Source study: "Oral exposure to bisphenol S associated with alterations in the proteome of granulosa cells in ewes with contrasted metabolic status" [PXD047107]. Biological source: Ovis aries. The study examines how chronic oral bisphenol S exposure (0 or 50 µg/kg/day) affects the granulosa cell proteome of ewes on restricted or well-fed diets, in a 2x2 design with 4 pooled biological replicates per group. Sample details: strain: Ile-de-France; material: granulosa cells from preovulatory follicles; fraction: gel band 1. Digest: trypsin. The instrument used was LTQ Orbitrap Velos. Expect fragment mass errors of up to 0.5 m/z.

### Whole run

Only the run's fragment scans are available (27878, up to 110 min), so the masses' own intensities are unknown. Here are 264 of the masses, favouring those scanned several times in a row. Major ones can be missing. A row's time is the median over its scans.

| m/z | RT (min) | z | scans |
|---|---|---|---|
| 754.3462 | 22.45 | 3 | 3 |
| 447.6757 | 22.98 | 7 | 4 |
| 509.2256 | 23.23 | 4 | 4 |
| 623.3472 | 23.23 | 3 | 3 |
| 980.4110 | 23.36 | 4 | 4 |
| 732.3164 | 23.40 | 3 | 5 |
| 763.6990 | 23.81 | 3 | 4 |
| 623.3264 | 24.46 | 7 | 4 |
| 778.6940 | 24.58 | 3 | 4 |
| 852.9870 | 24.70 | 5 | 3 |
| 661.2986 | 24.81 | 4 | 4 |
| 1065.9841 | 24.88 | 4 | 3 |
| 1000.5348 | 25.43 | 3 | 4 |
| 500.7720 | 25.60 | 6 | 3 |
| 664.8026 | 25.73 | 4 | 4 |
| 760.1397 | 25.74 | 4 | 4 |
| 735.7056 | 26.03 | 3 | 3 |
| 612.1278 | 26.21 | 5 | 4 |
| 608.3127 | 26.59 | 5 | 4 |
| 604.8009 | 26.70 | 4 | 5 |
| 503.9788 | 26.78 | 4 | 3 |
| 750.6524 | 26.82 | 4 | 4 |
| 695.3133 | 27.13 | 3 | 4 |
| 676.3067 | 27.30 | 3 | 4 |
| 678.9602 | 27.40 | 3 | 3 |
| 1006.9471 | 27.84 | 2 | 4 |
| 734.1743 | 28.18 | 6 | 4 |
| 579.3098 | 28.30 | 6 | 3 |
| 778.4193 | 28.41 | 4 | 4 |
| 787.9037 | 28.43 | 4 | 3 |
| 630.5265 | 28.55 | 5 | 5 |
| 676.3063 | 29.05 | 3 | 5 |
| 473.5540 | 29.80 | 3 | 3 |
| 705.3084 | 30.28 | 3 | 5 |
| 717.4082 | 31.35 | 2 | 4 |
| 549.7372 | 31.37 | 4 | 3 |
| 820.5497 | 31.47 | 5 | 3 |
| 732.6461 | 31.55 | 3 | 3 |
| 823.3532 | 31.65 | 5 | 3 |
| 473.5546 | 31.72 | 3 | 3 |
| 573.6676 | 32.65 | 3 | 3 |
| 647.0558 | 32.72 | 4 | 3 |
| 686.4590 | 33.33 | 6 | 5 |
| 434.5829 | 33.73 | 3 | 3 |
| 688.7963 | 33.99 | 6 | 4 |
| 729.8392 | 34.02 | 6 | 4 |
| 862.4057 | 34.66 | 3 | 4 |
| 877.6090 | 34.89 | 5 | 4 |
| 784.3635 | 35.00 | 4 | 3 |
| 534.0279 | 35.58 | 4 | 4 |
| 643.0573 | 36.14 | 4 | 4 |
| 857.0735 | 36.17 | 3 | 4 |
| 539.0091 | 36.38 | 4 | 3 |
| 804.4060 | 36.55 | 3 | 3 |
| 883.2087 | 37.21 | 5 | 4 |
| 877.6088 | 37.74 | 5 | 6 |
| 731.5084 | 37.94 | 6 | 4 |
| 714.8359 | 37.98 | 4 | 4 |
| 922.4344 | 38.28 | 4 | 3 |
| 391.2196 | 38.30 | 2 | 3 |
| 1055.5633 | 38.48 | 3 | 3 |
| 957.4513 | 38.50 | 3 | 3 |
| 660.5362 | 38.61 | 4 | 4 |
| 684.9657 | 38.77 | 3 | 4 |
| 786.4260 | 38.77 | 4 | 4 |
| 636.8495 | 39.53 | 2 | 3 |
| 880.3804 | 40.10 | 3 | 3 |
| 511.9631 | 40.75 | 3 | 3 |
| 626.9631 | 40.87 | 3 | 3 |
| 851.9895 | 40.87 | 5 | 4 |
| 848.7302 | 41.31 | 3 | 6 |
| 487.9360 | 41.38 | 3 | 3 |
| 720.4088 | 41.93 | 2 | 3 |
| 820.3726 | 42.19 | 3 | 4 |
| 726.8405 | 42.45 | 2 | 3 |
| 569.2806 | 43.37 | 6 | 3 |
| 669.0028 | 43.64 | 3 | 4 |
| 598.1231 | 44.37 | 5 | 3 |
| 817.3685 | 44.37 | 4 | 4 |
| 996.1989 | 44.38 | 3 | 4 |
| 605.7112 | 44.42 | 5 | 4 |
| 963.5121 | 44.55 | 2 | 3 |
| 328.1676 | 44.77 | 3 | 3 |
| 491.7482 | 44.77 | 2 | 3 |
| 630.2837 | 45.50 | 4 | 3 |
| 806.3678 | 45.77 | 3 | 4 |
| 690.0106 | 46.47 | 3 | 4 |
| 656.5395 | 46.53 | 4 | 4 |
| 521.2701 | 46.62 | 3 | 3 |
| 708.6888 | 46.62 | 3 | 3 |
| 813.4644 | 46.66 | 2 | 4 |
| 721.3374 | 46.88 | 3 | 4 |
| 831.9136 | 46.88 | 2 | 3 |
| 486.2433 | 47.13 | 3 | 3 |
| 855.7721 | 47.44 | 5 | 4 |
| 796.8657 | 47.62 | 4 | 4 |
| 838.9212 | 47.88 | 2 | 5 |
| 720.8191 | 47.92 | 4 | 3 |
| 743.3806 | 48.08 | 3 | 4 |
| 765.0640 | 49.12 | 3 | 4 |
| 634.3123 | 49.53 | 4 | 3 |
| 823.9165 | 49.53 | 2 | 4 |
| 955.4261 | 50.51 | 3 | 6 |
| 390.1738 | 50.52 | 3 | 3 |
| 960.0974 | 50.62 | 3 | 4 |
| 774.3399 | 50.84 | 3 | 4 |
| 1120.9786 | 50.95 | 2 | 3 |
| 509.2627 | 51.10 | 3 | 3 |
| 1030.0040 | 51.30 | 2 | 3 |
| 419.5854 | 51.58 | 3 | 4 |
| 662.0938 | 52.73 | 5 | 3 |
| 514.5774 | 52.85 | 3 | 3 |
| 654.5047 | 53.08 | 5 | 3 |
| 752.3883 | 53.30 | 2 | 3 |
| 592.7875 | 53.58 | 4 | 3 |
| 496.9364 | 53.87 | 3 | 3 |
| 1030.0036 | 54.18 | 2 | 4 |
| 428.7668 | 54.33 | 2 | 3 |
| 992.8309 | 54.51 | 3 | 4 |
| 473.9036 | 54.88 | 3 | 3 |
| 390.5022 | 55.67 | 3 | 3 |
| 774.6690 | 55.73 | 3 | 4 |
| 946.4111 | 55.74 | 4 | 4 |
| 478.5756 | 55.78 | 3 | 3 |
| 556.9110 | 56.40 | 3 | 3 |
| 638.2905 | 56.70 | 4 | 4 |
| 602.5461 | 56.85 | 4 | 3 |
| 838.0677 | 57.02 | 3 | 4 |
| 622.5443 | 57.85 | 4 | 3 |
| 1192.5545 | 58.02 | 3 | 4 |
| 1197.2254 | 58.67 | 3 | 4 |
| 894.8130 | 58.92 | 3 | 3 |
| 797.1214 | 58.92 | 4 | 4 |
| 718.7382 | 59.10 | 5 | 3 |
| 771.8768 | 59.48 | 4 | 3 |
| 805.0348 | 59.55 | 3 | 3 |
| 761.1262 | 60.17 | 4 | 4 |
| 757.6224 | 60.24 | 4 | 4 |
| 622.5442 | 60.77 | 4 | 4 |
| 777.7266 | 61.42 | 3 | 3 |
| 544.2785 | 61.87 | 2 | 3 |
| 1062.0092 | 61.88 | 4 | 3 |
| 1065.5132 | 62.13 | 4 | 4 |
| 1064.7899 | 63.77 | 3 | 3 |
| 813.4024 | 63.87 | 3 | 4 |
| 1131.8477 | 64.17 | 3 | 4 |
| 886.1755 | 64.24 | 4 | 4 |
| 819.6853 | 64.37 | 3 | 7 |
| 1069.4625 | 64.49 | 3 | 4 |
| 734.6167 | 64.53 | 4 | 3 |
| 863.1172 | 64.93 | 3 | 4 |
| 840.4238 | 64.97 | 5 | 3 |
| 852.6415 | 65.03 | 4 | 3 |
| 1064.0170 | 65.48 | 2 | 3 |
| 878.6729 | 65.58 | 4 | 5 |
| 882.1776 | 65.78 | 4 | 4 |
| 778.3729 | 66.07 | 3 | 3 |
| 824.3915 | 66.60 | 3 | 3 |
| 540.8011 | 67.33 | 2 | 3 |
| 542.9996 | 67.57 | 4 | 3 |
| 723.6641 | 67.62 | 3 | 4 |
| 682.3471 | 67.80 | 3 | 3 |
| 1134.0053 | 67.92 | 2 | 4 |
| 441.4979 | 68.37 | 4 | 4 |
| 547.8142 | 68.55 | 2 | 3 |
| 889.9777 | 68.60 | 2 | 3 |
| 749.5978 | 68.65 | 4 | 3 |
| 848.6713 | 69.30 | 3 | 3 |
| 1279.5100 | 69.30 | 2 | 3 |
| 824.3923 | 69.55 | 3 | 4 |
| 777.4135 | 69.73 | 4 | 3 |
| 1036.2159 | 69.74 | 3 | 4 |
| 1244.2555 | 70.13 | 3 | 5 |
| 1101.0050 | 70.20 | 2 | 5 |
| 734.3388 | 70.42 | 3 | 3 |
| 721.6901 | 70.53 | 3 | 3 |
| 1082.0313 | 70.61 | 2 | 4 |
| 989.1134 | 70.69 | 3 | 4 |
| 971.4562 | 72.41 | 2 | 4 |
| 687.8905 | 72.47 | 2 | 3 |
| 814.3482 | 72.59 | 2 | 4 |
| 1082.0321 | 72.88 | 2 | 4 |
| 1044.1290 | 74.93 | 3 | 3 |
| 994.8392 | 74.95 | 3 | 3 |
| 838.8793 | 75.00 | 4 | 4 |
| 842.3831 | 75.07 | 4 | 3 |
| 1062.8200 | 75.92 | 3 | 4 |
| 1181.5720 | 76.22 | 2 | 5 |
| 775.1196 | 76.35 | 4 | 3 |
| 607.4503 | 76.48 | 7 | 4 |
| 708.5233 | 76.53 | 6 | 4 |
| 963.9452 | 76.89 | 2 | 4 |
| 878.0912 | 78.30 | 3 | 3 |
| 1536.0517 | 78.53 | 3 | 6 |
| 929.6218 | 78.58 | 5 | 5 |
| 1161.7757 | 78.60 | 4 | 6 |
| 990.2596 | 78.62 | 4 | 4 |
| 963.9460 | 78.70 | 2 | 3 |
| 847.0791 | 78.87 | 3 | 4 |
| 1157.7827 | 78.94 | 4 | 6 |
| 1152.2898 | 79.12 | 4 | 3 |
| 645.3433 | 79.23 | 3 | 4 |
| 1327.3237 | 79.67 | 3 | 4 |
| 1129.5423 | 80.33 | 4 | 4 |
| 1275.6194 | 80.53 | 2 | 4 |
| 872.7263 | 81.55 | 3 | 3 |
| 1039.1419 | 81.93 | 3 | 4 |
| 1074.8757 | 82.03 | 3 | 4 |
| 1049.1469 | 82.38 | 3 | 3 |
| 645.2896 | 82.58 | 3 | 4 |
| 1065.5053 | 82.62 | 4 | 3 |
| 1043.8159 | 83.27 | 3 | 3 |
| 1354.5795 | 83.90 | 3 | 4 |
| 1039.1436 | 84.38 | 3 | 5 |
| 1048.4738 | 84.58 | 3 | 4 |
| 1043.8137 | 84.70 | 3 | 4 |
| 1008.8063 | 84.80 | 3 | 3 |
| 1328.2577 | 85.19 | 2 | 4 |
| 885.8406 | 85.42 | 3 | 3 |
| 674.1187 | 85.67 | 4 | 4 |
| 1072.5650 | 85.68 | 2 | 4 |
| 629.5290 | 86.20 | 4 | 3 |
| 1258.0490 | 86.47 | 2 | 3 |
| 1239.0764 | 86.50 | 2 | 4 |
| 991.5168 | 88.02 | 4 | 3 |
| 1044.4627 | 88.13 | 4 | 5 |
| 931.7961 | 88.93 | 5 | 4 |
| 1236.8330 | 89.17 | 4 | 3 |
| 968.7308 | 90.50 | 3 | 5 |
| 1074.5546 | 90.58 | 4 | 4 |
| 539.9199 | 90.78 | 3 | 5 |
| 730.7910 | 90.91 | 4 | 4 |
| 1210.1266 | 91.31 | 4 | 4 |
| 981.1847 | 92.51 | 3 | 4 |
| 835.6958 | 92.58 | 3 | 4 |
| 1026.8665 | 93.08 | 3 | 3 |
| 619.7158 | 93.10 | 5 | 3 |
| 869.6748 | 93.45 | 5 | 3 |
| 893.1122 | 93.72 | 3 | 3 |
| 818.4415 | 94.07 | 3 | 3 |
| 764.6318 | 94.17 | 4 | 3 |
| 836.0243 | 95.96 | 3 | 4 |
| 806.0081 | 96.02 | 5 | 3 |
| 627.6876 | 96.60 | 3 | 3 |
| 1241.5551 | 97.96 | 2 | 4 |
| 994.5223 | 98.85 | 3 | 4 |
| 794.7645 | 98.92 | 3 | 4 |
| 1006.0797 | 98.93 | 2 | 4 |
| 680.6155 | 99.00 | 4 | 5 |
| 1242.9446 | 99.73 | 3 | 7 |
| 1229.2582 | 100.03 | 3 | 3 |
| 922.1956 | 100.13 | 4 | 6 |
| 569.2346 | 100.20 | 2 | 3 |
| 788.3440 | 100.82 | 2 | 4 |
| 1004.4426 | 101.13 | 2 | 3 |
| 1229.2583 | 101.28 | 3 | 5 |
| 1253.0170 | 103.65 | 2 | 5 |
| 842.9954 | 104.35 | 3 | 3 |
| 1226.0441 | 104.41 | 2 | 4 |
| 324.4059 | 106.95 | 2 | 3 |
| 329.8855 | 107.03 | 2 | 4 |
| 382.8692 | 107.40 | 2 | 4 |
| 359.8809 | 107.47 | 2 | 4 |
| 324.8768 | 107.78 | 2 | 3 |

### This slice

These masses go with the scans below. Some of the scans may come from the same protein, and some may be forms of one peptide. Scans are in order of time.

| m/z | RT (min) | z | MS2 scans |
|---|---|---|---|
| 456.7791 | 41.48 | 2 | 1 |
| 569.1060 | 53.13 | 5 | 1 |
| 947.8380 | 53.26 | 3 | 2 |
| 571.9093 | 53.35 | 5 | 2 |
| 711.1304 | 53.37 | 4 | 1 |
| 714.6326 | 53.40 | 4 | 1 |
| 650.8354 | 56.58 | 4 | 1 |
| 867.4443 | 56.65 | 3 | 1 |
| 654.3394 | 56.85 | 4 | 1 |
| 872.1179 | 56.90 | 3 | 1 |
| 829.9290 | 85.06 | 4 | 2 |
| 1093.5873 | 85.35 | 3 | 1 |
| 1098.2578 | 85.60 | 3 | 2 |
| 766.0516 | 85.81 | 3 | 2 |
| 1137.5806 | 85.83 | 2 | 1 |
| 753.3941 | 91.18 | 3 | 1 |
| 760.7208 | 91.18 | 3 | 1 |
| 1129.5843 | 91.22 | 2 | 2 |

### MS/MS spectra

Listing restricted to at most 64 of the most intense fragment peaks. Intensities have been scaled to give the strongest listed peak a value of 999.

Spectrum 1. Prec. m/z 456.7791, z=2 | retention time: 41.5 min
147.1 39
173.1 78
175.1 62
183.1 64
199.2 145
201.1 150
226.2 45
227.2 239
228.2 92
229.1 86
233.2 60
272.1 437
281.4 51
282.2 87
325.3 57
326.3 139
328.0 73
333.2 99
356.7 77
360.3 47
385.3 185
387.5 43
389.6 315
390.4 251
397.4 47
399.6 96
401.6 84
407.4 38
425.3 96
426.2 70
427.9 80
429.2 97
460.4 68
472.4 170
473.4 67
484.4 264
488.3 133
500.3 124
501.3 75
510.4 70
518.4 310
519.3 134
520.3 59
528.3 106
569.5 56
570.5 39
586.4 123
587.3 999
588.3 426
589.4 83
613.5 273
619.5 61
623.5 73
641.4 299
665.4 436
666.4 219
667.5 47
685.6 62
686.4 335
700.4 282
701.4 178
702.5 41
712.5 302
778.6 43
ID: VTVEVIPR
Chance of being right: 98%
Also possible: none
Protein: Prothrombin (JEQ12_006507, A0A835ZZW7)
Ion assignments: {"175.1": "y1", "385.3": "y3", "484.4": "y4", "613.5": "y5", "712.5": "y6", "356.7": "y6(2+)", "407.4": "y7(2+)", "201.1": "b2", "429.2": "b4", "528.3": "b5", "641.4": "b6", "183.1": "b2-18", "282.2": "b3-18", "510.4": "b5-18", "623.5": "b6-18", "272.1": "y2 or a3"}

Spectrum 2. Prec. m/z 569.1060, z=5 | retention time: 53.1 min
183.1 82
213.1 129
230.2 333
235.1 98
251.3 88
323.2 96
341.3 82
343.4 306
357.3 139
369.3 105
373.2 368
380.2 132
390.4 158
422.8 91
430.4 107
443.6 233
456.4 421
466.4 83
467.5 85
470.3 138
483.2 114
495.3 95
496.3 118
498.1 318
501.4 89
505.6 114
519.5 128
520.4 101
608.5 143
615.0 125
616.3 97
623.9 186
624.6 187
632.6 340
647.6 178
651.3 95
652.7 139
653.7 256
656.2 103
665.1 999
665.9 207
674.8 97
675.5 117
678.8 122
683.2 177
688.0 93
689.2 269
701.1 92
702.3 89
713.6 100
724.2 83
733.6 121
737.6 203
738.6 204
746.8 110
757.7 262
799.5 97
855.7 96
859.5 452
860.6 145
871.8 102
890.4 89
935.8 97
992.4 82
ID: LKRPIEFSEYIHPVC[+57.0215]LPDKETAAK
Chance of being right: 99%
Also possible: none
Protein: Prothrombin (JEQ12_006507, A0A835ZZW7)
Ion assignments: {"390.4": "y4", "519.5": "y5", "859.5": "y8", "665.1": "y12(2+)", "733.6": "y13(2+)", "871.8": "y15(2+)", "495.3": "b4", "608.5": "b5", "737.6": "b6", "369.3": "b6(2+)", "632.6": "b10(2+)", "689.2": "b11(2+)", "757.7": "b12(2+)", "855.7": "b14(2+)", "373.2": "y4-17", "501.4": "y5-18", "467.5": "a4", "935.8": "b15(2+) or y16(2+)", "860.6": "y8 13C"}

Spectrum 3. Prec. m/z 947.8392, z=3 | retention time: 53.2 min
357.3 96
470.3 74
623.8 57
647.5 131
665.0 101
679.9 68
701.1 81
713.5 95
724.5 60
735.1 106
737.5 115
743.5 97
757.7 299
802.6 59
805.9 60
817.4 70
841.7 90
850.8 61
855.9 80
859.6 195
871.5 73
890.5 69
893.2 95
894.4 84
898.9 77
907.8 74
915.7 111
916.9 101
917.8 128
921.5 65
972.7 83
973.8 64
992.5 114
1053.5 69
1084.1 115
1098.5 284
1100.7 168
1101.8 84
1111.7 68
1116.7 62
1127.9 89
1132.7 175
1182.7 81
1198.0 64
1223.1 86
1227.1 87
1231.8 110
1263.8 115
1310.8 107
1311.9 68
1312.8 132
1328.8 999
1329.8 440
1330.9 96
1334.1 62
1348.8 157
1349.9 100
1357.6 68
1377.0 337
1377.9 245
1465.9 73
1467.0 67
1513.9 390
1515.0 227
The same neutral mass as scan 2, in a different charge state and at about the same time. Shared peaks include scan 2's b6, b12(2+), b14(2+), y8, y12(2+) and y15(2+).
ID: LKRPIEFSEYIHPVC[+57.0215]LPDKETAAK
Chance of being right: 99%
Also possible: none
Protein: Prothrombin (JEQ12_006507, A0A835ZZW7)
Ion assignments: {"647.5": "y6", "859.6": "y8", "972.7": "y9", "1132.7": "y10", "1231.8": "y11", "1328.8": "y12", "665.0": "y12(2+)", "1465.9": "y13", "871.5": "y15(2+)", "1053.5": "y18(2+)", "1223.1": "y21(2+)", "737.5": "b6", "1100.7": "b9", "1263.8": "b10", "1377.0": "b11", "1513.9": "b12", "757.7": "b12(2+)", "855.9": "b14(2+)", "992.5": "b16(2+)", "1098.5": "b18(2+)", "1227.1": "b20(2+)", "1312.8": "b22(2+)", "1310.8": "y12-18", "724.5": "y13-18(2+)", "973.8": "y9 13C", "1101.8": "b9 13C", "1311.9": "y12-18 13C", "1329.8": "y12 13C", "1377.9": "b11 13C", "1467.0": "y13 13C", "1515.0": "b12 13C"}

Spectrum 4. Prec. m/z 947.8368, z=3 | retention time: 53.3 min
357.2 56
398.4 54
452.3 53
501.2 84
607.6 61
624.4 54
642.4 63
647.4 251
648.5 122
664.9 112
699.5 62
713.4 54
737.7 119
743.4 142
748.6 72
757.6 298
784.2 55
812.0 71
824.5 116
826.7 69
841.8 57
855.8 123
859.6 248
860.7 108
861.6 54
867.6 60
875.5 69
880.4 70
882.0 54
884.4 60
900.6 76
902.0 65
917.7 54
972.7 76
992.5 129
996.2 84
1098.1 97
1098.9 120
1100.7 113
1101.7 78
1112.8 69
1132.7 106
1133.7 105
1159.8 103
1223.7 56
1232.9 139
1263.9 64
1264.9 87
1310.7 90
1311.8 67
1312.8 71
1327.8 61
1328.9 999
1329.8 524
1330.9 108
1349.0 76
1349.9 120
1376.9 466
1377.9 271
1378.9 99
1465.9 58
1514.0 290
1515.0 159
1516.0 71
Same neutral mass as scan 2, at another charge and at about the same time. Recurring here: scan 2's b6, b12(2+), b14(2+), y8 and y12(2+).
ID: LKRPIEFSEYIHPVC[+57.0215]LPDKETAAK
Chance of being right: 99%
Also possible: none
Protein: Prothrombin (JEQ12_006507, A0A835ZZW7)
Ion assignments: {"647.4": "y6", "859.6": "y8", "972.7": "y9", "1132.7": "y10", "1328.9": "y12", "664.9": "y12(2+)", "1465.9": "y13", "398.4": "b3", "737.7": "b6", "1100.7": "b9", "1263.9": "b10", "1376.9": "b11", "1514.0": "b12", "757.6": "b12(2+)", "855.8": "b14(2+)", "1098.1": "b18(2+)", "1312.8": "b22(2+)", "748.6": "b12-18(2+)", "648.5": "y6 13C", "860.7": "y8 13C", "1101.7": "b9 13C", "1329.8": "y12 13C", "1377.9": "b11 13C", "1515.0": "b12 13C"}

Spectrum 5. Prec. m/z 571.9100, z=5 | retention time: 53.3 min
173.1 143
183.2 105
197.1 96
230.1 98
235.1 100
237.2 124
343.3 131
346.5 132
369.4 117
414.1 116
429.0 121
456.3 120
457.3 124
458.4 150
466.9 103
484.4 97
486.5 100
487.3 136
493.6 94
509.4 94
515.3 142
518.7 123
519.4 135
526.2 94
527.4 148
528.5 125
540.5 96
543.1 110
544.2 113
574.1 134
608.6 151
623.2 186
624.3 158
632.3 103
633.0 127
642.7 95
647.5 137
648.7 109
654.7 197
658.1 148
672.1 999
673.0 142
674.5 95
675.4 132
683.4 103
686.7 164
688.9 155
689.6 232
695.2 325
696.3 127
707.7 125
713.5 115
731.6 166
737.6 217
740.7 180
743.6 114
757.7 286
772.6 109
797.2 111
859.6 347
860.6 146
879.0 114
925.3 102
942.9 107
Relative to scan 3, the neutral mass is about 14.02 Da heavier. The peaks in common include scan 3's b6, b12(2+), y6 and y8. Moved by the same mass, divided by the ion's charge: scan 3's y12(2+) to 672.1.
ID: LKRPIEFSEYIHPVC[+71.0371]LPDKETAAK
Chance of being right: 70%
Also possible: other (confidence 30%)
Protein: Prothrombin (JEQ12_006507, A0A835ZZW7), if the peptide is right
Ion assignments: {"519.4": "y5", "647.5": "y6", "859.6": "y8", "574.1": "y10(2+)", "672.1": "y12(2+)", "740.7": "y13(2+)", "608.6": "b5", "737.6": "b6", "369.4": "b6(2+)", "486.5": "b8(2+)", "757.7": "b12(2+)", "797.2": "y14(2+) or b13-18(2+)", "942.9": "b15(2+) or y16(2+)", "860.6": "y8 13C"}

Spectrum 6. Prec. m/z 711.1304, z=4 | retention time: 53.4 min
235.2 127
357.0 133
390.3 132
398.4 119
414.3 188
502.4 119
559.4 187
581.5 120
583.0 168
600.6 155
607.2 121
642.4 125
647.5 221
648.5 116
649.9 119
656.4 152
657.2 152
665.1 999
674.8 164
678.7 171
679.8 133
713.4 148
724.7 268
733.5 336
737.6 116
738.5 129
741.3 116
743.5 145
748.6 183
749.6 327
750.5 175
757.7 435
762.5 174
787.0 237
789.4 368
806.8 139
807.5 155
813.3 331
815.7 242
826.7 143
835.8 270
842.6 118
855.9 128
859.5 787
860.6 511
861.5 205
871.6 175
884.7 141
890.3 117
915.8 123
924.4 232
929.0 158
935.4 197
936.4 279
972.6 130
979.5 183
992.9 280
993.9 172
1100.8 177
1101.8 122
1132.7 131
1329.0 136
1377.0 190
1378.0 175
The same neutral mass as scan 2, at another charge and at about the same time. Shared peaks include that scan's b6, b12(2+), b14(2+), y4, y8, y12(2+), y13(2+) and y15(2+).
ID: LKRPIEFSEYIHPVC[+57.0215]LPDKETAAK
Chance of being right: 99%
Also possible: none
Protein: Prothrombin (JEQ12_006507, A0A835ZZW7)
Ion assignments: {"390.3": "y4", "647.5": "y6", "762.5": "y7", "859.5": "y8", "972.6": "y9", "1132.7": "y10", "665.1": "y12(2+)", "733.5": "y13(2+)", "871.6": "y15(2+)", "936.4": "y16(2+)", "979.5": "y17(2+)", "815.7": "y21(3+)", "398.4": "b3", "737.6": "b6", "884.7": "b7", "1100.8": "b9", "1377.0": "b11", "757.7": "b12(2+)", "855.9": "b14(2+)", "502.4": "y5-17", "842.6": "y8-17", "748.6": "b12-18(2+)", "648.5": "y6 13C", "860.6": "y8 13C", "1101.8": "b9 13C", "1378.0": "b11 13C"}

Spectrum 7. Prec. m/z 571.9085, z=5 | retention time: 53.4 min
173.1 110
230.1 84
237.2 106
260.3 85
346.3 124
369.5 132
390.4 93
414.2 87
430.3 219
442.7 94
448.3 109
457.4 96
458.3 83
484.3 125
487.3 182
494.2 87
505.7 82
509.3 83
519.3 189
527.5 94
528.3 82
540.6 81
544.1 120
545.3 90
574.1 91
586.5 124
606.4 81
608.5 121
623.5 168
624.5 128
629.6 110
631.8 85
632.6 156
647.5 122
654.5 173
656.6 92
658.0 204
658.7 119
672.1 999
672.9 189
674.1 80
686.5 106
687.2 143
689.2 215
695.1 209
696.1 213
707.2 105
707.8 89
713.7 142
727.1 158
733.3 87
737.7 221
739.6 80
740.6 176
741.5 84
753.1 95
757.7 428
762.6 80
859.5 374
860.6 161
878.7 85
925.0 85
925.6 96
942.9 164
Compared with scan 3, this peptide measures about 14.01 Da heavier. Recurring here: that scan's b6, b12(2+), y6 and y8. Shifted by that mass, divided by the ion's charge: that scan's y12(2+) to 672.1, y15(2+) to 878.7.
ID: LKRPIEFSEYIHPVC[+71.0371]LPDKETAAK
Chance of being right: 70%
Also possible: other (confidence 30%)
Protein: Prothrombin (JEQ12_006507, A0A835ZZW7), if the peptide is right
Ion assignments: {"390.4": "y4", "519.3": "y5", "647.5": "y6", "762.6": "y7", "859.5": "y8", "672.1": "y12(2+)", "740.6": "y13(2+)", "878.7": "y15(2+)", "608.5": "b5", "737.7": "b6", "369.5": "b6(2+)", "632.6": "b10(2+)", "757.7": "b12(2+)", "942.9": "b15(2+) or y16(2+)", "860.6": "y8 13C"}

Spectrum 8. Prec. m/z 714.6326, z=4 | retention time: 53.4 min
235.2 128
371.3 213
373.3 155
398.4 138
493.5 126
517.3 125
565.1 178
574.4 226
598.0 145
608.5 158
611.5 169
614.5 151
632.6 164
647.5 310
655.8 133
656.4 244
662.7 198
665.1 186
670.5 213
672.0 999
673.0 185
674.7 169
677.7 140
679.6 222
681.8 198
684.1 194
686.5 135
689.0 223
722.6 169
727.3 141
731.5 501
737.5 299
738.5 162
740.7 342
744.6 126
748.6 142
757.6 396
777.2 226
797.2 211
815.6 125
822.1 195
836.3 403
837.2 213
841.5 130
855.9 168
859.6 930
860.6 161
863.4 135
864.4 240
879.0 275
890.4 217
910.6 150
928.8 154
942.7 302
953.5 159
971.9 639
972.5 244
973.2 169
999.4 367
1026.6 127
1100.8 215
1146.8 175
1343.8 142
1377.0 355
Relative to scan 3, this peptide measures about 14.01 Da heavier. Recurring here: scan 3's b9, b11, b12(2+), b14(2+), y6, y8 and y9. Moved by the same mass, divided by the ion's charge: scan 3's b16(2+) to 999.4, y10 to 1146.8, y12(2+) to 672.0.
ID: LKRPIEFSEYIHPVC[+71.0371]LPDKETAAK
Chance of being right: 85%
Also possible: other (confidence 15%)
Protein: Prothrombin (JEQ12_006507, A0A835ZZW7)
Ion assignments: {"647.5": "y6", "859.6": "y8", "972.5": "y9", "1146.8": "y10", "672.0": "y12(2+)", "740.7": "y13(2+)", "398.4": "b3", "608.5": "b5", "971.9": "b8", "1100.8": "b9", "632.6": "b10(2+)", "1377.0": "b11", "689.0": "b11(2+)", "757.6": "b12(2+)", "855.9": "b14(2+)", "942.7": "b15(2+)", "999.4": "b16(2+)", "841.5": "y8-18", "748.6": "b12-18(2+)", "737.5": "b6 or b18(3+)", "797.2": "y14(2+) or b13-18(2+)", "860.6": "y8 13C"}

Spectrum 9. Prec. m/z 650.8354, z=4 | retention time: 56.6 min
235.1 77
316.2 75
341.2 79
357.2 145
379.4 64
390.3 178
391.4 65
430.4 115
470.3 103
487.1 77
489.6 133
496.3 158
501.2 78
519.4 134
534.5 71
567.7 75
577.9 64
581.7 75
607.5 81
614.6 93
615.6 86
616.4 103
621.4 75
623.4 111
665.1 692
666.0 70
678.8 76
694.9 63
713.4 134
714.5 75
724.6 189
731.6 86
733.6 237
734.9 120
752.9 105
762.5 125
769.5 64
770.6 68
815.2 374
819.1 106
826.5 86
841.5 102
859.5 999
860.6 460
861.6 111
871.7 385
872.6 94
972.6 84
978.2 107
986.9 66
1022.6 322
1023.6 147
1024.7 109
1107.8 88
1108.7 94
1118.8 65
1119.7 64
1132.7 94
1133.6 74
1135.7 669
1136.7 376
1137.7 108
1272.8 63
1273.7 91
Compared with scan 4, this peptide measures about 241.18 Da lighter. The peaks in common include scan 4's y9, y10 and y12(2+). Moved by the same mass, divided by the ion's charge: scan 4's b6 to 496.3 (b4 here), b10 to 1022.6 (b8 here), b11 to 1135.7 (b9 here), b12 to 1272.8 (b10 here), b14(2+) to 734.9 (b12(2+) here).
ID: RPIEFSEYIHPVC[+57.0215]LPDKETAAK
Chance of being right: 99%
Also possible: none
Protein: Prothrombin (JEQ12_006507, A0A835ZZW7)
Ion assignments: {"390.3": "y4", "519.4": "y5", "762.5": "y7", "972.6": "y9", "1132.7": "y10", "616.4": "y11(2+)", "665.1": "y12(2+)", "733.6": "y13(2+)", "489.6": "y13(3+)", "496.3": "b4", "1022.6": "b8", "1135.7": "b9", "1272.8": "b10", "734.9": "b12(2+)", "815.2": "b13(2+)", "819.1": "b21(3+)", "607.5": "y11-18(2+)", "724.6": "y13-18(2+)", "1108.7": "y19-18(2+)", "713.4": "b6-17", "430.4": "b7(2+) or y8(2+)", "841.5": "b7-18 or y8-18", "859.5": "y8 or b7", "871.7": "y15(2+) or b14(2+)", "391.4": "y4 13C", "714.5": "b6-17 13C", "1023.6": "b8 13C", "1133.6": "y10 13C", "1136.7": "b9 13C"}

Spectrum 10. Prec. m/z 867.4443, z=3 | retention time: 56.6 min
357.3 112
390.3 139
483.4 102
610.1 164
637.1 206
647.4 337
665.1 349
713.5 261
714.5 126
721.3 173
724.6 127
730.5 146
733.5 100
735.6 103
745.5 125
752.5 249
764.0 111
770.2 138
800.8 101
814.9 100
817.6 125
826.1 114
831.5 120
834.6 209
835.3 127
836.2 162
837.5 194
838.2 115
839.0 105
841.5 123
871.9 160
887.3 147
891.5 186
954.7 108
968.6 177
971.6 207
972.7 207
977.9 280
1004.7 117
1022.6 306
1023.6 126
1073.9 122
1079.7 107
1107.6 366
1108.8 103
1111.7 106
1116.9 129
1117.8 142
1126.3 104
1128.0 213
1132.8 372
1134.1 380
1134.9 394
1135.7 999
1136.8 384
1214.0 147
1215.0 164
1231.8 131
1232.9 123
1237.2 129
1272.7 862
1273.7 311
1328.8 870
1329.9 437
The same neutral mass as scan 9, at another charge and at about the same time. Recurring here: scan 9's b8, b9, b10, y4, y10, y12(2+) and y13(2+).
ID: RPIEFSEYIHPVC[+57.0215]LPDKETAAK
Chance of being right: 99%
Also possible: none
Protein: Prothrombin (JEQ12_006507, A0A835ZZW7)
Ion assignments: {"390.3": "y4", "647.4": "y6", "1132.8": "y10", "1231.8": "y11", "1328.8": "y12", "665.1": "y12(2+)", "733.5": "y13(2+)", "1117.8": "y19(2+)", "730.5": "b6", "1022.6": "b8", "1135.7": "b9", "1272.7": "b10", "637.1": "b10(2+)", "977.9": "b16(2+)", "713.5": "b6-17", "1004.7": "b8-18", "968.6": "b16-18(2+)", "831.5": "a7", "745.5": "y7-17 or y19(3+)", "841.5": "b7-18 or y8-18", "871.9": "y15(2+) or b14(2+)", "714.5": "b6-17 13C", "1023.6": "b8 13C", "1136.8": "b9 13C", "1232.9": "y11 13C", "1273.7": "b10 13C", "1329.9": "y12 13C"}

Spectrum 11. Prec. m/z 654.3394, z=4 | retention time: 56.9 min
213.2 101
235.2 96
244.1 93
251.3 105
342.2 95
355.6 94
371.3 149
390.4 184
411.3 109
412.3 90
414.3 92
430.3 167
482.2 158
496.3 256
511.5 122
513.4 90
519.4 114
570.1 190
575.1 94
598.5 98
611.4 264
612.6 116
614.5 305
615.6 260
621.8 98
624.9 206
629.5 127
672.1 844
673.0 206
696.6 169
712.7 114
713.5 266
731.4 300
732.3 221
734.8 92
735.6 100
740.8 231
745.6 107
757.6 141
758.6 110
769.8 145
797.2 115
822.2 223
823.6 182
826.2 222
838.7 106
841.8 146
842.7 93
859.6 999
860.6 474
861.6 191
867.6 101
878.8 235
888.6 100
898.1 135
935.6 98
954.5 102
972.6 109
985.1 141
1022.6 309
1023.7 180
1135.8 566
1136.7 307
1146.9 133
Against scan 9, this peptide measures about 14.02 Da heavier. Shared peaks include that scan's b4, b8, b9, y4, y5 and y9. Shifted by that mass, divided by the ion's charge: scan 9's b13(2+) to 822.2, y12(2+) to 672.1, y13(2+) to 740.8.
ID: RPIEFSEYIHPVC[+71.0371]LPDKETAAK
Chance of being right: 90%
Also possible: none
Protein: Prothrombin (JEQ12_006507, A0A835ZZW7)
Ion assignments: {"390.4": "y4", "519.4": "y5", "972.6": "y9", "672.1": "y12(2+)", "740.8": "y13(2+)", "797.2": "y14(2+)", "496.3": "b4", "1022.6": "b8", "1135.8": "b9", "822.2": "b13(2+)", "629.5": "y6-18", "614.5": "y11-18(2+)", "713.5": "b6-17", "430.3": "b7(2+) or y8(2+)", "859.6": "y8 or b7", "878.8": "y15(2+) or b14(2+)", "1023.7": "b8 13C", "1136.7": "b9 13C"}

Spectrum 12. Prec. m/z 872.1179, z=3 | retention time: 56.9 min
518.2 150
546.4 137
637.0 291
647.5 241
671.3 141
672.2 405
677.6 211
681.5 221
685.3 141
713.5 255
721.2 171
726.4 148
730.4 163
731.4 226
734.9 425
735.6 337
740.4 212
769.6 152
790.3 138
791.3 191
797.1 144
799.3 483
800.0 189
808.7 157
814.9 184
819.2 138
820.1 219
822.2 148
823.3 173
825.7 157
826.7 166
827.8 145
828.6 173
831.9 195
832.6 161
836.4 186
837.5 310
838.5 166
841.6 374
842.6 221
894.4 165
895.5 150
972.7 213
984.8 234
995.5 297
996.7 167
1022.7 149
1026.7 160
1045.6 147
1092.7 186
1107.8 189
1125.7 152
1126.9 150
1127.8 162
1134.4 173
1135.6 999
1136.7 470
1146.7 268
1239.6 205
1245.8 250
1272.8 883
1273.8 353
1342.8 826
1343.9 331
ID: RPIEFSEYIHPVC[+71.0371]LPDKETAAK
Chance of being right: 40%
Also possible: other (confidence 60%)
Protein: Prothrombin (JEQ12_006507, A0A835ZZW7), if the peptide is right
Ion assignments: {"647.5": "y6", "972.7": "y9", "1146.7": "y10", "1245.8": "y11", "1342.8": "y12", "672.2": "y12(2+)", "797.1": "y14(2+)", "1022.7": "b8", "1135.6": "b9", "1272.8": "b10", "637.0": "b10(2+)", "734.9": "b12(2+)", "822.2": "b13(2+)", "984.8": "b16(2+)", "713.5": "b6-17", "1136.7": "b9 13C", "1273.8": "b10 13C", "1343.9": "y12 13C"}

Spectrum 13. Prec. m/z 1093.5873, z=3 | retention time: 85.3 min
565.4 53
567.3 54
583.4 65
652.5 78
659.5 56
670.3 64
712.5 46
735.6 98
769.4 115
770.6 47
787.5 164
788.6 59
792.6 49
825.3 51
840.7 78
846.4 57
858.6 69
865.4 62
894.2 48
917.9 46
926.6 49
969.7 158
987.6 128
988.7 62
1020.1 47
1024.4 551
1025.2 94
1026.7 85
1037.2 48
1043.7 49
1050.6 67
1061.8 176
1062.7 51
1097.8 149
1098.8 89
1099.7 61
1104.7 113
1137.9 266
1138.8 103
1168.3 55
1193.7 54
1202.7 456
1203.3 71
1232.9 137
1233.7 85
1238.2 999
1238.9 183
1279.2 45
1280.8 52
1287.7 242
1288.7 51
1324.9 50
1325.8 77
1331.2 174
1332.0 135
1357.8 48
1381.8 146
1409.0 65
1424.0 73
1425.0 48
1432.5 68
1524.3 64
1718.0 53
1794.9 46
ID: ETWTTSVAEVQPSVLQVVNLPLVERPVC[+57.0215]K
Chance of being right: 90%
Also possible: none
Protein: Prothrombin (JEQ12_006507, A0A835ZZW7)
Ion assignments: {"659.5": "y5", "1097.8": "y9", "1324.9": "y11", "1424.0": "y12", "712.5": "y12(2+)", "1024.4": "y18(2+)", "1137.9": "y20(2+)", "1202.7": "y21(2+)", "1238.2": "y22(2+)", "1287.7": "y23(2+)", "1331.2": "y24(2+)", "1381.8": "y25(2+)", "1104.7": "b10", "1232.9": "b11", "787.5": "b7-18", "858.6": "b8-18", "987.6": "b9-18", "988.7": "b9-18 13C", "1098.8": "y9 13C", "1233.7": "b11 13C", "1425.0": "y12 13C"}

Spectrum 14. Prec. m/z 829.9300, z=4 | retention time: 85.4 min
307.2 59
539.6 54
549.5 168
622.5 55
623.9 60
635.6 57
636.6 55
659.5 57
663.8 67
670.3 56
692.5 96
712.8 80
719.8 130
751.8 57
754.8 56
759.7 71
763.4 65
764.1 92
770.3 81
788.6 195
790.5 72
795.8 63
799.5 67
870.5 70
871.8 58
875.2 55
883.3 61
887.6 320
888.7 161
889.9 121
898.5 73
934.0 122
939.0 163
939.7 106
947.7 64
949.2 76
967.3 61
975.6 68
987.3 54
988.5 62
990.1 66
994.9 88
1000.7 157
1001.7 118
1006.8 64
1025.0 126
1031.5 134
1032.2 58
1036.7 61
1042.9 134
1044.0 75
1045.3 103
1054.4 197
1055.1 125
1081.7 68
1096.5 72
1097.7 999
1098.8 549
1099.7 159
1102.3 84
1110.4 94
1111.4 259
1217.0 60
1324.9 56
ID: no peptide assigned

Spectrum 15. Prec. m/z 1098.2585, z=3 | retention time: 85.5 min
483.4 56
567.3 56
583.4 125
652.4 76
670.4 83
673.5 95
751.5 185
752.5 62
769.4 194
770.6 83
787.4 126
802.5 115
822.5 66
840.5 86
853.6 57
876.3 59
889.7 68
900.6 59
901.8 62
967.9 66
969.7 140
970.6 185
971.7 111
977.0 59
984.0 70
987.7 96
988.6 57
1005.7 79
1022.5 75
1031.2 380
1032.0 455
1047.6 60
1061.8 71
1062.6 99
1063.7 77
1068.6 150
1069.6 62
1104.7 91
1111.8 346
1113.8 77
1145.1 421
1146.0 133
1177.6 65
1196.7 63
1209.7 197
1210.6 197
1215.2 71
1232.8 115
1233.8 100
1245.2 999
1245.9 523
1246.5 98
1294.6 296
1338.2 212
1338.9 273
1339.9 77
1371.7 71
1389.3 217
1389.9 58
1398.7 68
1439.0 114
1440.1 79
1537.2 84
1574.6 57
Compared with scan 13, this peptide measures about 14.01 Da heavier. The peaks in common include that scan's b10 and b11. Moved by the same mass, divided by the ion's charge: that scan's y5 to 673.5, y9 to 1111.8, y11 to 1338.9, y18(2+) to 1031.2, y20(2+) to 1145.1.
ID: ETWTTSVAEVQPSVLQVVNLPLVER[+14.0157]PVC[+57.0215]K
Chance of being right: 60%
Also possible: ETWTTSVAEVQPSVLQVVNLPLVE[+14.0157]RPVC[+57.0215]K (confidence 20%); other (confidence 20%)
Too few site-determining ions to place the modification firmly.
Protein: Prothrombin (JEQ12_006507, A0A835ZZW7), if the peptide is right
Ion assignments for the leading candidate: {"673.5": "y5", "802.5": "y6", "901.8": "y7", "1111.8": "y9", "1338.9": "y11", "1537.2": "y13", "769.4": "y13(2+)", "889.7": "y15(2+)", "1031.2": "y18(2+)", "1145.1": "y20(2+)", "1209.7": "y21(2+)", "1245.2": "y22(2+)", "1294.6": "y23(2+)", "1338.2": "y24(2+)", "1439.0": "y26(2+)", "1005.7": "b9", "1104.7": "b10", "1232.8": "b11", "1196.7": "b22(2+)", "1245.9": "b23(2+)", "787.4": "b7-18", "987.7": "b9-18", "1398.7": "b13-18", "988.6": "b9-18 13C", "1233.8": "b11 13C", "1339.9": "y11 13C"}

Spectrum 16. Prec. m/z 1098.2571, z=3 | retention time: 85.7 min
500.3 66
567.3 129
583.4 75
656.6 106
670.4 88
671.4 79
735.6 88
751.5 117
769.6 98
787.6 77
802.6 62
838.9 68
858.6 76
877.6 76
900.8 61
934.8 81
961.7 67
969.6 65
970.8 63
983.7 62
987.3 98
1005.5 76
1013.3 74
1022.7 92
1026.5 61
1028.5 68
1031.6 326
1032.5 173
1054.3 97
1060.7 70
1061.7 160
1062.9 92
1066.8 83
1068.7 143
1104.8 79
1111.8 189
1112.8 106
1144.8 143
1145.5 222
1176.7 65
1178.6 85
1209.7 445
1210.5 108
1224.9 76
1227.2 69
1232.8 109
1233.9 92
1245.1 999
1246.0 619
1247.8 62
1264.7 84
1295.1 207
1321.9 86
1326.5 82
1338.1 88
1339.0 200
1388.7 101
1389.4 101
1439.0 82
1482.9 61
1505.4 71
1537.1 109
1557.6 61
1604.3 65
ID: ETWTTSVAEVQPSVLQVVNLPLVERPVC[+71.0371]K
Chance of being right: 35%
Also possible: other (confidence 65%)
Protein: Prothrombin (JEQ12_006507, A0A835ZZW7), if the peptide is right
Ion assignments: {"802.6": "y6", "1111.8": "y9", "1224.9": "y10", "1339.0": "y11", "1537.1": "y13", "1144.8": "y20(2+)", "1209.7": "y21(2+)", "1245.1": "y22(2+)", "1338.1": "y24(2+)", "1388.7": "y25(2+)", "1439.0": "y26(2+)", "1005.5": "b9", "1104.8": "b10", "1232.8": "b11", "656.6": "y5-17", "1321.9": "y11-17", "787.6": "b7-18", "858.6": "b8-18", "1112.8": "y9 13C", "1233.9": "b11 13C"}

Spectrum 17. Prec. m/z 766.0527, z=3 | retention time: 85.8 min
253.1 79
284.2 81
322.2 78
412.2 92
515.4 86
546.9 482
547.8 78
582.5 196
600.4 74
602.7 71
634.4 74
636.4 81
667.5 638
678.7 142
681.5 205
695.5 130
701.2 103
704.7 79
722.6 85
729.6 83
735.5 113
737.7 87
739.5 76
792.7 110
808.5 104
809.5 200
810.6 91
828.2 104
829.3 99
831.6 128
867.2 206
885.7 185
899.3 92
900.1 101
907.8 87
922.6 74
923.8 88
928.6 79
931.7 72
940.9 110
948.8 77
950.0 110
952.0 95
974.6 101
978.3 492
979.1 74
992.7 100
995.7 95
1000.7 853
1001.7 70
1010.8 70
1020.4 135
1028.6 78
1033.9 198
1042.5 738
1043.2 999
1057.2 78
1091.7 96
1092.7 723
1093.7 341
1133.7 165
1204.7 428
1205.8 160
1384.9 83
ID: IVEGQDAEVGLAPWQVM[+15.9949]LFR + a sodium ion in place of a proton (+21.982 Da) (site open)
Chance of being right: 90%
Also possible: none
Protein: Prothrombin (JEQ12_006507, A0A835ZZW7)
Ion assignments: {"322.2": "y2", "681.5": "y5", "809.5": "y6", "995.7": "y7", "1092.7": "y8", "546.9": "y8(2+)", "667.5": "y11(2+)", "792.7": "y13(2+)", "828.2": "y14(2+)", "885.7": "y15(2+)", "950.0": "y16(2+)", "978.3": "y17(2+)", "1042.5": "y18(2+)", "1020.4": "b10", "1133.7": "b11", "1204.7": "b12", "808.5": "b15(2+)", "931.7": "b17(2+)", "695.5": "b7-18", "735.5": "b14-18(2+)", "922.6": "b17-18(2+)", "582.5": "y4 or y9(2+)", "810.6": "y6 13C", "1093.7": "y8 13C", "1205.8": "b12 13C"}

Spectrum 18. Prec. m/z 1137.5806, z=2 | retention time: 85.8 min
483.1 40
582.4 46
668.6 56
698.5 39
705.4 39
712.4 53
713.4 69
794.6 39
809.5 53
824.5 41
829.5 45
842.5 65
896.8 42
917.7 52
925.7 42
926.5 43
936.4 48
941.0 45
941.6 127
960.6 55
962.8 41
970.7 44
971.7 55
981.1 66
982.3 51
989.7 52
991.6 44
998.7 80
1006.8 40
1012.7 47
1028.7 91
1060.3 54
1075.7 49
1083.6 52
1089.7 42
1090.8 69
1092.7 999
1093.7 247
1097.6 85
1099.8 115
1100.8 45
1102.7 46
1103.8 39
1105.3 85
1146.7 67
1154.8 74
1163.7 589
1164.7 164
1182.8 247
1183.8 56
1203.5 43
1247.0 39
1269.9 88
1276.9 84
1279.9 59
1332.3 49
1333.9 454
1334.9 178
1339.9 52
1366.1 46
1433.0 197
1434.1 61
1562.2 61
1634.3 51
Relative to scan 17, the neutral mass is about 21.99 Da lighter. Shared peaks include that scan's y6 and y8. Shifted by that mass: scan 17's b10 to 998.7, b12 to 1182.8.
ID: IVEGQDAEVGLAPWQVM[+15.9949]LFR
Chance of being right: 90%
Also possible: none
Protein: Prothrombin (JEQ12_006507, A0A835ZZW7)
Ion assignments: {"582.4": "y4", "809.5": "y6", "1092.7": "y8", "1163.7": "y9", "1276.9": "y10", "1333.9": "y11", "1433.0": "y12", "713.4": "b7", "842.5": "b8", "941.6": "b9", "998.7": "b10", "1182.8": "b12", "1279.9": "b13", "1075.7": "y8-17", "1146.7": "y9-17", "824.5": "b8-18", "1183.8": "b12 13C", "1334.9": "y11 13C", "1434.1": "y12 13C"}

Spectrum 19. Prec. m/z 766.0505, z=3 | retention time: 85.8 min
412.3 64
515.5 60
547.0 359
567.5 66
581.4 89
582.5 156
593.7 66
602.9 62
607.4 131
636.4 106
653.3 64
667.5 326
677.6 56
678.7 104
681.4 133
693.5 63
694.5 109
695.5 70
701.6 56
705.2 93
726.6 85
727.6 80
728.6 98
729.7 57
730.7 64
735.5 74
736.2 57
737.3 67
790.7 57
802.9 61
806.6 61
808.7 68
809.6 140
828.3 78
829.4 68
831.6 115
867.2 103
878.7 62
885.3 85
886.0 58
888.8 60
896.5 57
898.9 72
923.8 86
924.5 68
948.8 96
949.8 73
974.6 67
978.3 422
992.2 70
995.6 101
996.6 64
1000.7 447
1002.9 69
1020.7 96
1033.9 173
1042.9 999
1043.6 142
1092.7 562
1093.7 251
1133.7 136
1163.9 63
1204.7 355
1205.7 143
The same precursor as scan 17 and at about the same time. The peaks in common include scan 17's y6, y7, y8, y8(2+), y11(2+), y14(2+), y17(2+) and y18(2+).
ID: IVEGQDAEVGLAPWQVM[+15.9949]LFR and a sodium ion in place of a proton (+21.982 Da), position not fixed by the fragments
Chance of being right: 90%
Also possible: none
Protein: Prothrombin (JEQ12_006507, A0A835ZZW7)
Ion assignments: {"582.5": "y4", "681.4": "y5", "809.6": "y6", "995.6": "y7", "1092.7": "y8", "547.0": "y8(2+)", "667.5": "y11(2+)", "828.3": "y14(2+)", "978.3": "y17(2+)", "1042.9": "y18(2+)", "1020.7": "b10", "1133.7": "b11", "567.5": "b11(2+)", "1204.7": "b12", "602.9": "b12(2+)", "735.5": "b14-18(2+)", "996.6": "y7 13C", "1093.7": "y8 13C", "1205.7": "b12 13C"}

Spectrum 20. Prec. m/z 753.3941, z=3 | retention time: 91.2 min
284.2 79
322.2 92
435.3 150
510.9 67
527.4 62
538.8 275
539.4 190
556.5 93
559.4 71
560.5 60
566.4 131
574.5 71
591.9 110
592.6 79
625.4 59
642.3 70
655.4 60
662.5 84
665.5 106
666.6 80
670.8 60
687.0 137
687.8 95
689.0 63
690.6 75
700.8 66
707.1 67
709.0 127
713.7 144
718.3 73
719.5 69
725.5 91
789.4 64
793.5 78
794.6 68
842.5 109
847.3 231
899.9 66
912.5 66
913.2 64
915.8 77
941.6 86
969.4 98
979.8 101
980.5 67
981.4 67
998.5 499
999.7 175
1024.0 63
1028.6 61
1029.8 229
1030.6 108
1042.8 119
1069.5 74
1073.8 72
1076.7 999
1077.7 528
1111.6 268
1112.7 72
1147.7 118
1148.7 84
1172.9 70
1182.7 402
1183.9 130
Against scan 18, this peptide measures about 15.99 Da lighter. Shared peaks include scan 18's b8, b9, b10 and b12. Shifted by that mass: that scan's y4 to 566.4, y6 to 793.5, y8 to 1076.7, y9 to 1147.7.
ID: IVEGQDAEVGLAPWQVMLFR
Chance of being right: 99%
Also possible: none
Protein: Prothrombin (JEQ12_006507, A0A835ZZW7)
Ion assignments: {"322.2": "y2", "435.3": "y3", "566.4": "y4", "665.5": "y5", "793.5": "y6", "1076.7": "y8", "1147.7": "y9", "574.5": "y9(2+)", "709.0": "y12(2+)", "527.4": "b5", "642.3": "b6", "842.5": "b8", "941.6": "b9", "998.5": "b10", "1111.6": "b11", "556.5": "b11(2+)", "1182.7": "b12", "591.9": "b12(2+)", "847.3": "b16(2+)", "912.5": "b17(2+)", "969.4": "b18(2+)", "1042.8": "b19(2+)", "625.4": "b6-17", "980.5": "b10-18", "999.7": "b10 13C", "1077.7": "y8 13C", "1112.7": "b11 13C", "1148.7": "y9 13C", "1183.9": "b12 13C"}

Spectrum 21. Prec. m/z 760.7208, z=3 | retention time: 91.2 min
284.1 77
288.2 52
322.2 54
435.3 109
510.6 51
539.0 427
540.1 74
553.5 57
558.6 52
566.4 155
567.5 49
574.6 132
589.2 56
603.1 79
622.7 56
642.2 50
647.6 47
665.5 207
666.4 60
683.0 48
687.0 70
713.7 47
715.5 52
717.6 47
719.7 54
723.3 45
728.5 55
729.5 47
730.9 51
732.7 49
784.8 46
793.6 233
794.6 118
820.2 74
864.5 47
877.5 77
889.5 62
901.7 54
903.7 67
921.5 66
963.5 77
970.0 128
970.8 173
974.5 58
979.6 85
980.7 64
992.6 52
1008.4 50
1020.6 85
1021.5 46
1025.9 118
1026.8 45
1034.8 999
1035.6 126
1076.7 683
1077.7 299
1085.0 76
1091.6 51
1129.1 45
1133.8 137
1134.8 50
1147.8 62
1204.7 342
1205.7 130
Compared with scan 19, this peptide measures about 15.99 Da lighter. Shared peaks include that scan's b10, b11 and b12. Shifted by that mass: scan 19's y4 to 566.4, y5 to 665.5, y6 to 793.6, y7 to 979.6, y8 to 1076.7.
ID: IVEGQDAEVGLAPWQVMLFR with a sodium ion in place of a proton (+21.982 Da); the site is not settled
Chance of being right: 90%
Also possible: none
Protein: Prothrombin (JEQ12_006507, A0A835ZZW7)
Ion assignments: {"435.3": "y3", "566.4": "y4", "665.5": "y5", "793.6": "y6", "979.6": "y7", "1076.7": "y8", "539.0": "y8(2+)", "1147.8": "y9", "574.6": "y9(2+)", "820.2": "y14(2+)", "877.5": "y15(2+)", "970.0": "y17(2+)", "1034.8": "y18(2+)", "864.5": "b8", "963.5": "b9", "1020.6": "b10", "1133.8": "b11", "1204.7": "b12", "666.4": "y5 13C", "794.6": "y6 13C", "980.7": "y7 13C", "1021.5": "b10 13C", "1077.7": "y8 13C", "1134.8": "b11 13C", "1205.7": "b12 13C"}

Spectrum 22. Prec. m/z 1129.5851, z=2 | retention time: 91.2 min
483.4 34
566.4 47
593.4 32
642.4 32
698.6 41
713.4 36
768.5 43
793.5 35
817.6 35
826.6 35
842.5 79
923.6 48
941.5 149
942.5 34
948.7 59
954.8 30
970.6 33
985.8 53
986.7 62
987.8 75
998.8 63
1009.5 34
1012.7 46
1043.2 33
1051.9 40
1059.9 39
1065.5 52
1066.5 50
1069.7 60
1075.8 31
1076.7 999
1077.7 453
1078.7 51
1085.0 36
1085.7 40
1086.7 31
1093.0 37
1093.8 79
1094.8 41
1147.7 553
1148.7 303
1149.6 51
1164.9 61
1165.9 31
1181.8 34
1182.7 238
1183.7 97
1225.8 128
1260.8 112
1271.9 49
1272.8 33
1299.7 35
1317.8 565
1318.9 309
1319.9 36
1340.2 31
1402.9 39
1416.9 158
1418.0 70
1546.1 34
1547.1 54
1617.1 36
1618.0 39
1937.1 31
Same neutral mass as scan 20, in a different charge state and at about the same time. Recurring here: scan 20's b6, b8, b9, b12, y4, y6, y8 and y9.
ID: IVEGQDAEVGLAPWQVMLFR
Chance of being right: 99%
Also possible: none
Protein: Prothrombin (JEQ12_006507, A0A835ZZW7)
Ion assignments: {"566.4": "y4", "793.5": "y6", "1076.7": "y8", "1147.7": "y9", "1260.8": "y10", "1317.8": "y11", "1416.9": "y12", "1546.1": "y13", "1617.1": "y14", "642.4": "b6", "713.4": "b7", "842.5": "b8", "941.5": "b9", "1182.7": "b12", "1937.1": "b18", "923.6": "b9-18", "1093.8": "b11-18", "970.6": "a10", "942.5": "b9 13C", "1077.7": "y8 13C", "1094.8": "b11-18 13C", "1148.7": "y9 13C", "1183.7": "b12 13C", "1318.9": "y11 13C", "1418.0": "y12 13C", "1618.0": "y14 13C"}

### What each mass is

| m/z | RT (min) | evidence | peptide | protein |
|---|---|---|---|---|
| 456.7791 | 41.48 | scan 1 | VTVEVIPR | Prothrombin (A0A835ZZW7) |
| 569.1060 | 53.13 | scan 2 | LKRPIEFSEYIHPVC[+57.0215]LPDKETAAK | Prothrombin (A0A835ZZW7) |
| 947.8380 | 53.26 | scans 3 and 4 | LKRPIEFSEYIHPVC[+57.0215]LPDKETAAK | Prothrombin (A0A835ZZW7) |
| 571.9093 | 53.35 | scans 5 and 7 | LKRPIEFSEYIHPVC[+71.0371]LPDKETAAK (uncertain) | Prothrombin (A0A835ZZW7), if the peptide is right |
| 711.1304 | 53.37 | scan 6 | LKRPIEFSEYIHPVC[+57.0215]LPDKETAAK | Prothrombin (A0A835ZZW7) |
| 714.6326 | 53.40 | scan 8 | LKRPIEFSEYIHPVC[+71.0371]LPDKETAAK | Prothrombin (A0A835ZZW7) |
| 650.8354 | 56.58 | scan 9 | RPIEFSEYIHPVC[+57.0215]LPDKETAAK | Prothrombin (A0A835ZZW7) |
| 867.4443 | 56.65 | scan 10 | RPIEFSEYIHPVC[+57.0215]LPDKETAAK | Prothrombin (A0A835ZZW7) |
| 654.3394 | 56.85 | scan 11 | RPIEFSEYIHPVC[+71.0371]LPDKETAAK | Prothrombin (A0A835ZZW7) |
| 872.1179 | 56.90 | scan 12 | RPIEFSEYIHPVC[+71.0371]LPDKETAAK (only a guess) | Prothrombin (A0A835ZZW7), if the peptide is right |
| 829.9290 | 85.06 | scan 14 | unknown | - |
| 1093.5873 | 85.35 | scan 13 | ETWTTSVAEVQPSVLQVVNLPLVERPVC[+57.0215]K | Prothrombin (A0A835ZZW7) |
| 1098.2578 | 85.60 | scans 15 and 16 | ETWTTSVAEVQPSVLQVVNLPLVER[+14.0157]PVC[+57.0215]K (uncertain) | Prothrombin (A0A835ZZW7), if the peptide is right |
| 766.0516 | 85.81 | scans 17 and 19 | IVEGQDAEVGLAPWQVM[+15.9949]LFR + a sodium ion in place of a proton (+21.982 Da) (site open) | Prothrombin (A0A835ZZW7) |
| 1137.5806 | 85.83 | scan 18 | IVEGQDAEVGLAPWQVM[+15.9949]LFR | Prothrombin (A0A835ZZW7) |
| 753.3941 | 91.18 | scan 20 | IVEGQDAEVGLAPWQVMLFR | Prothrombin (A0A835ZZW7) |
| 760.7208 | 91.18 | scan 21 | IVEGQDAEVGLAPWQVMLFR plus a sodium ion in place of a proton (+21.982 Da), site not determined | Prothrombin (A0A835ZZW7) |
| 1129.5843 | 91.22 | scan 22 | IVEGQDAEVGLAPWQVMLFR | Prothrombin (A0A835ZZW7) |

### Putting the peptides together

- Scans 1, 2, 3, 4, 6, 8, 9, 10, 11, 13, 17, 18, 19, 20, 21 and 22: 5 peptides of Prothrombin (JEQ12_006507, A0A835ZZW7). These scans cover residues 192-199, 365-384, 469-492 and 510-538 of its 623 residues. Scans 5, 7, 12, 15 and 16 may belong here too.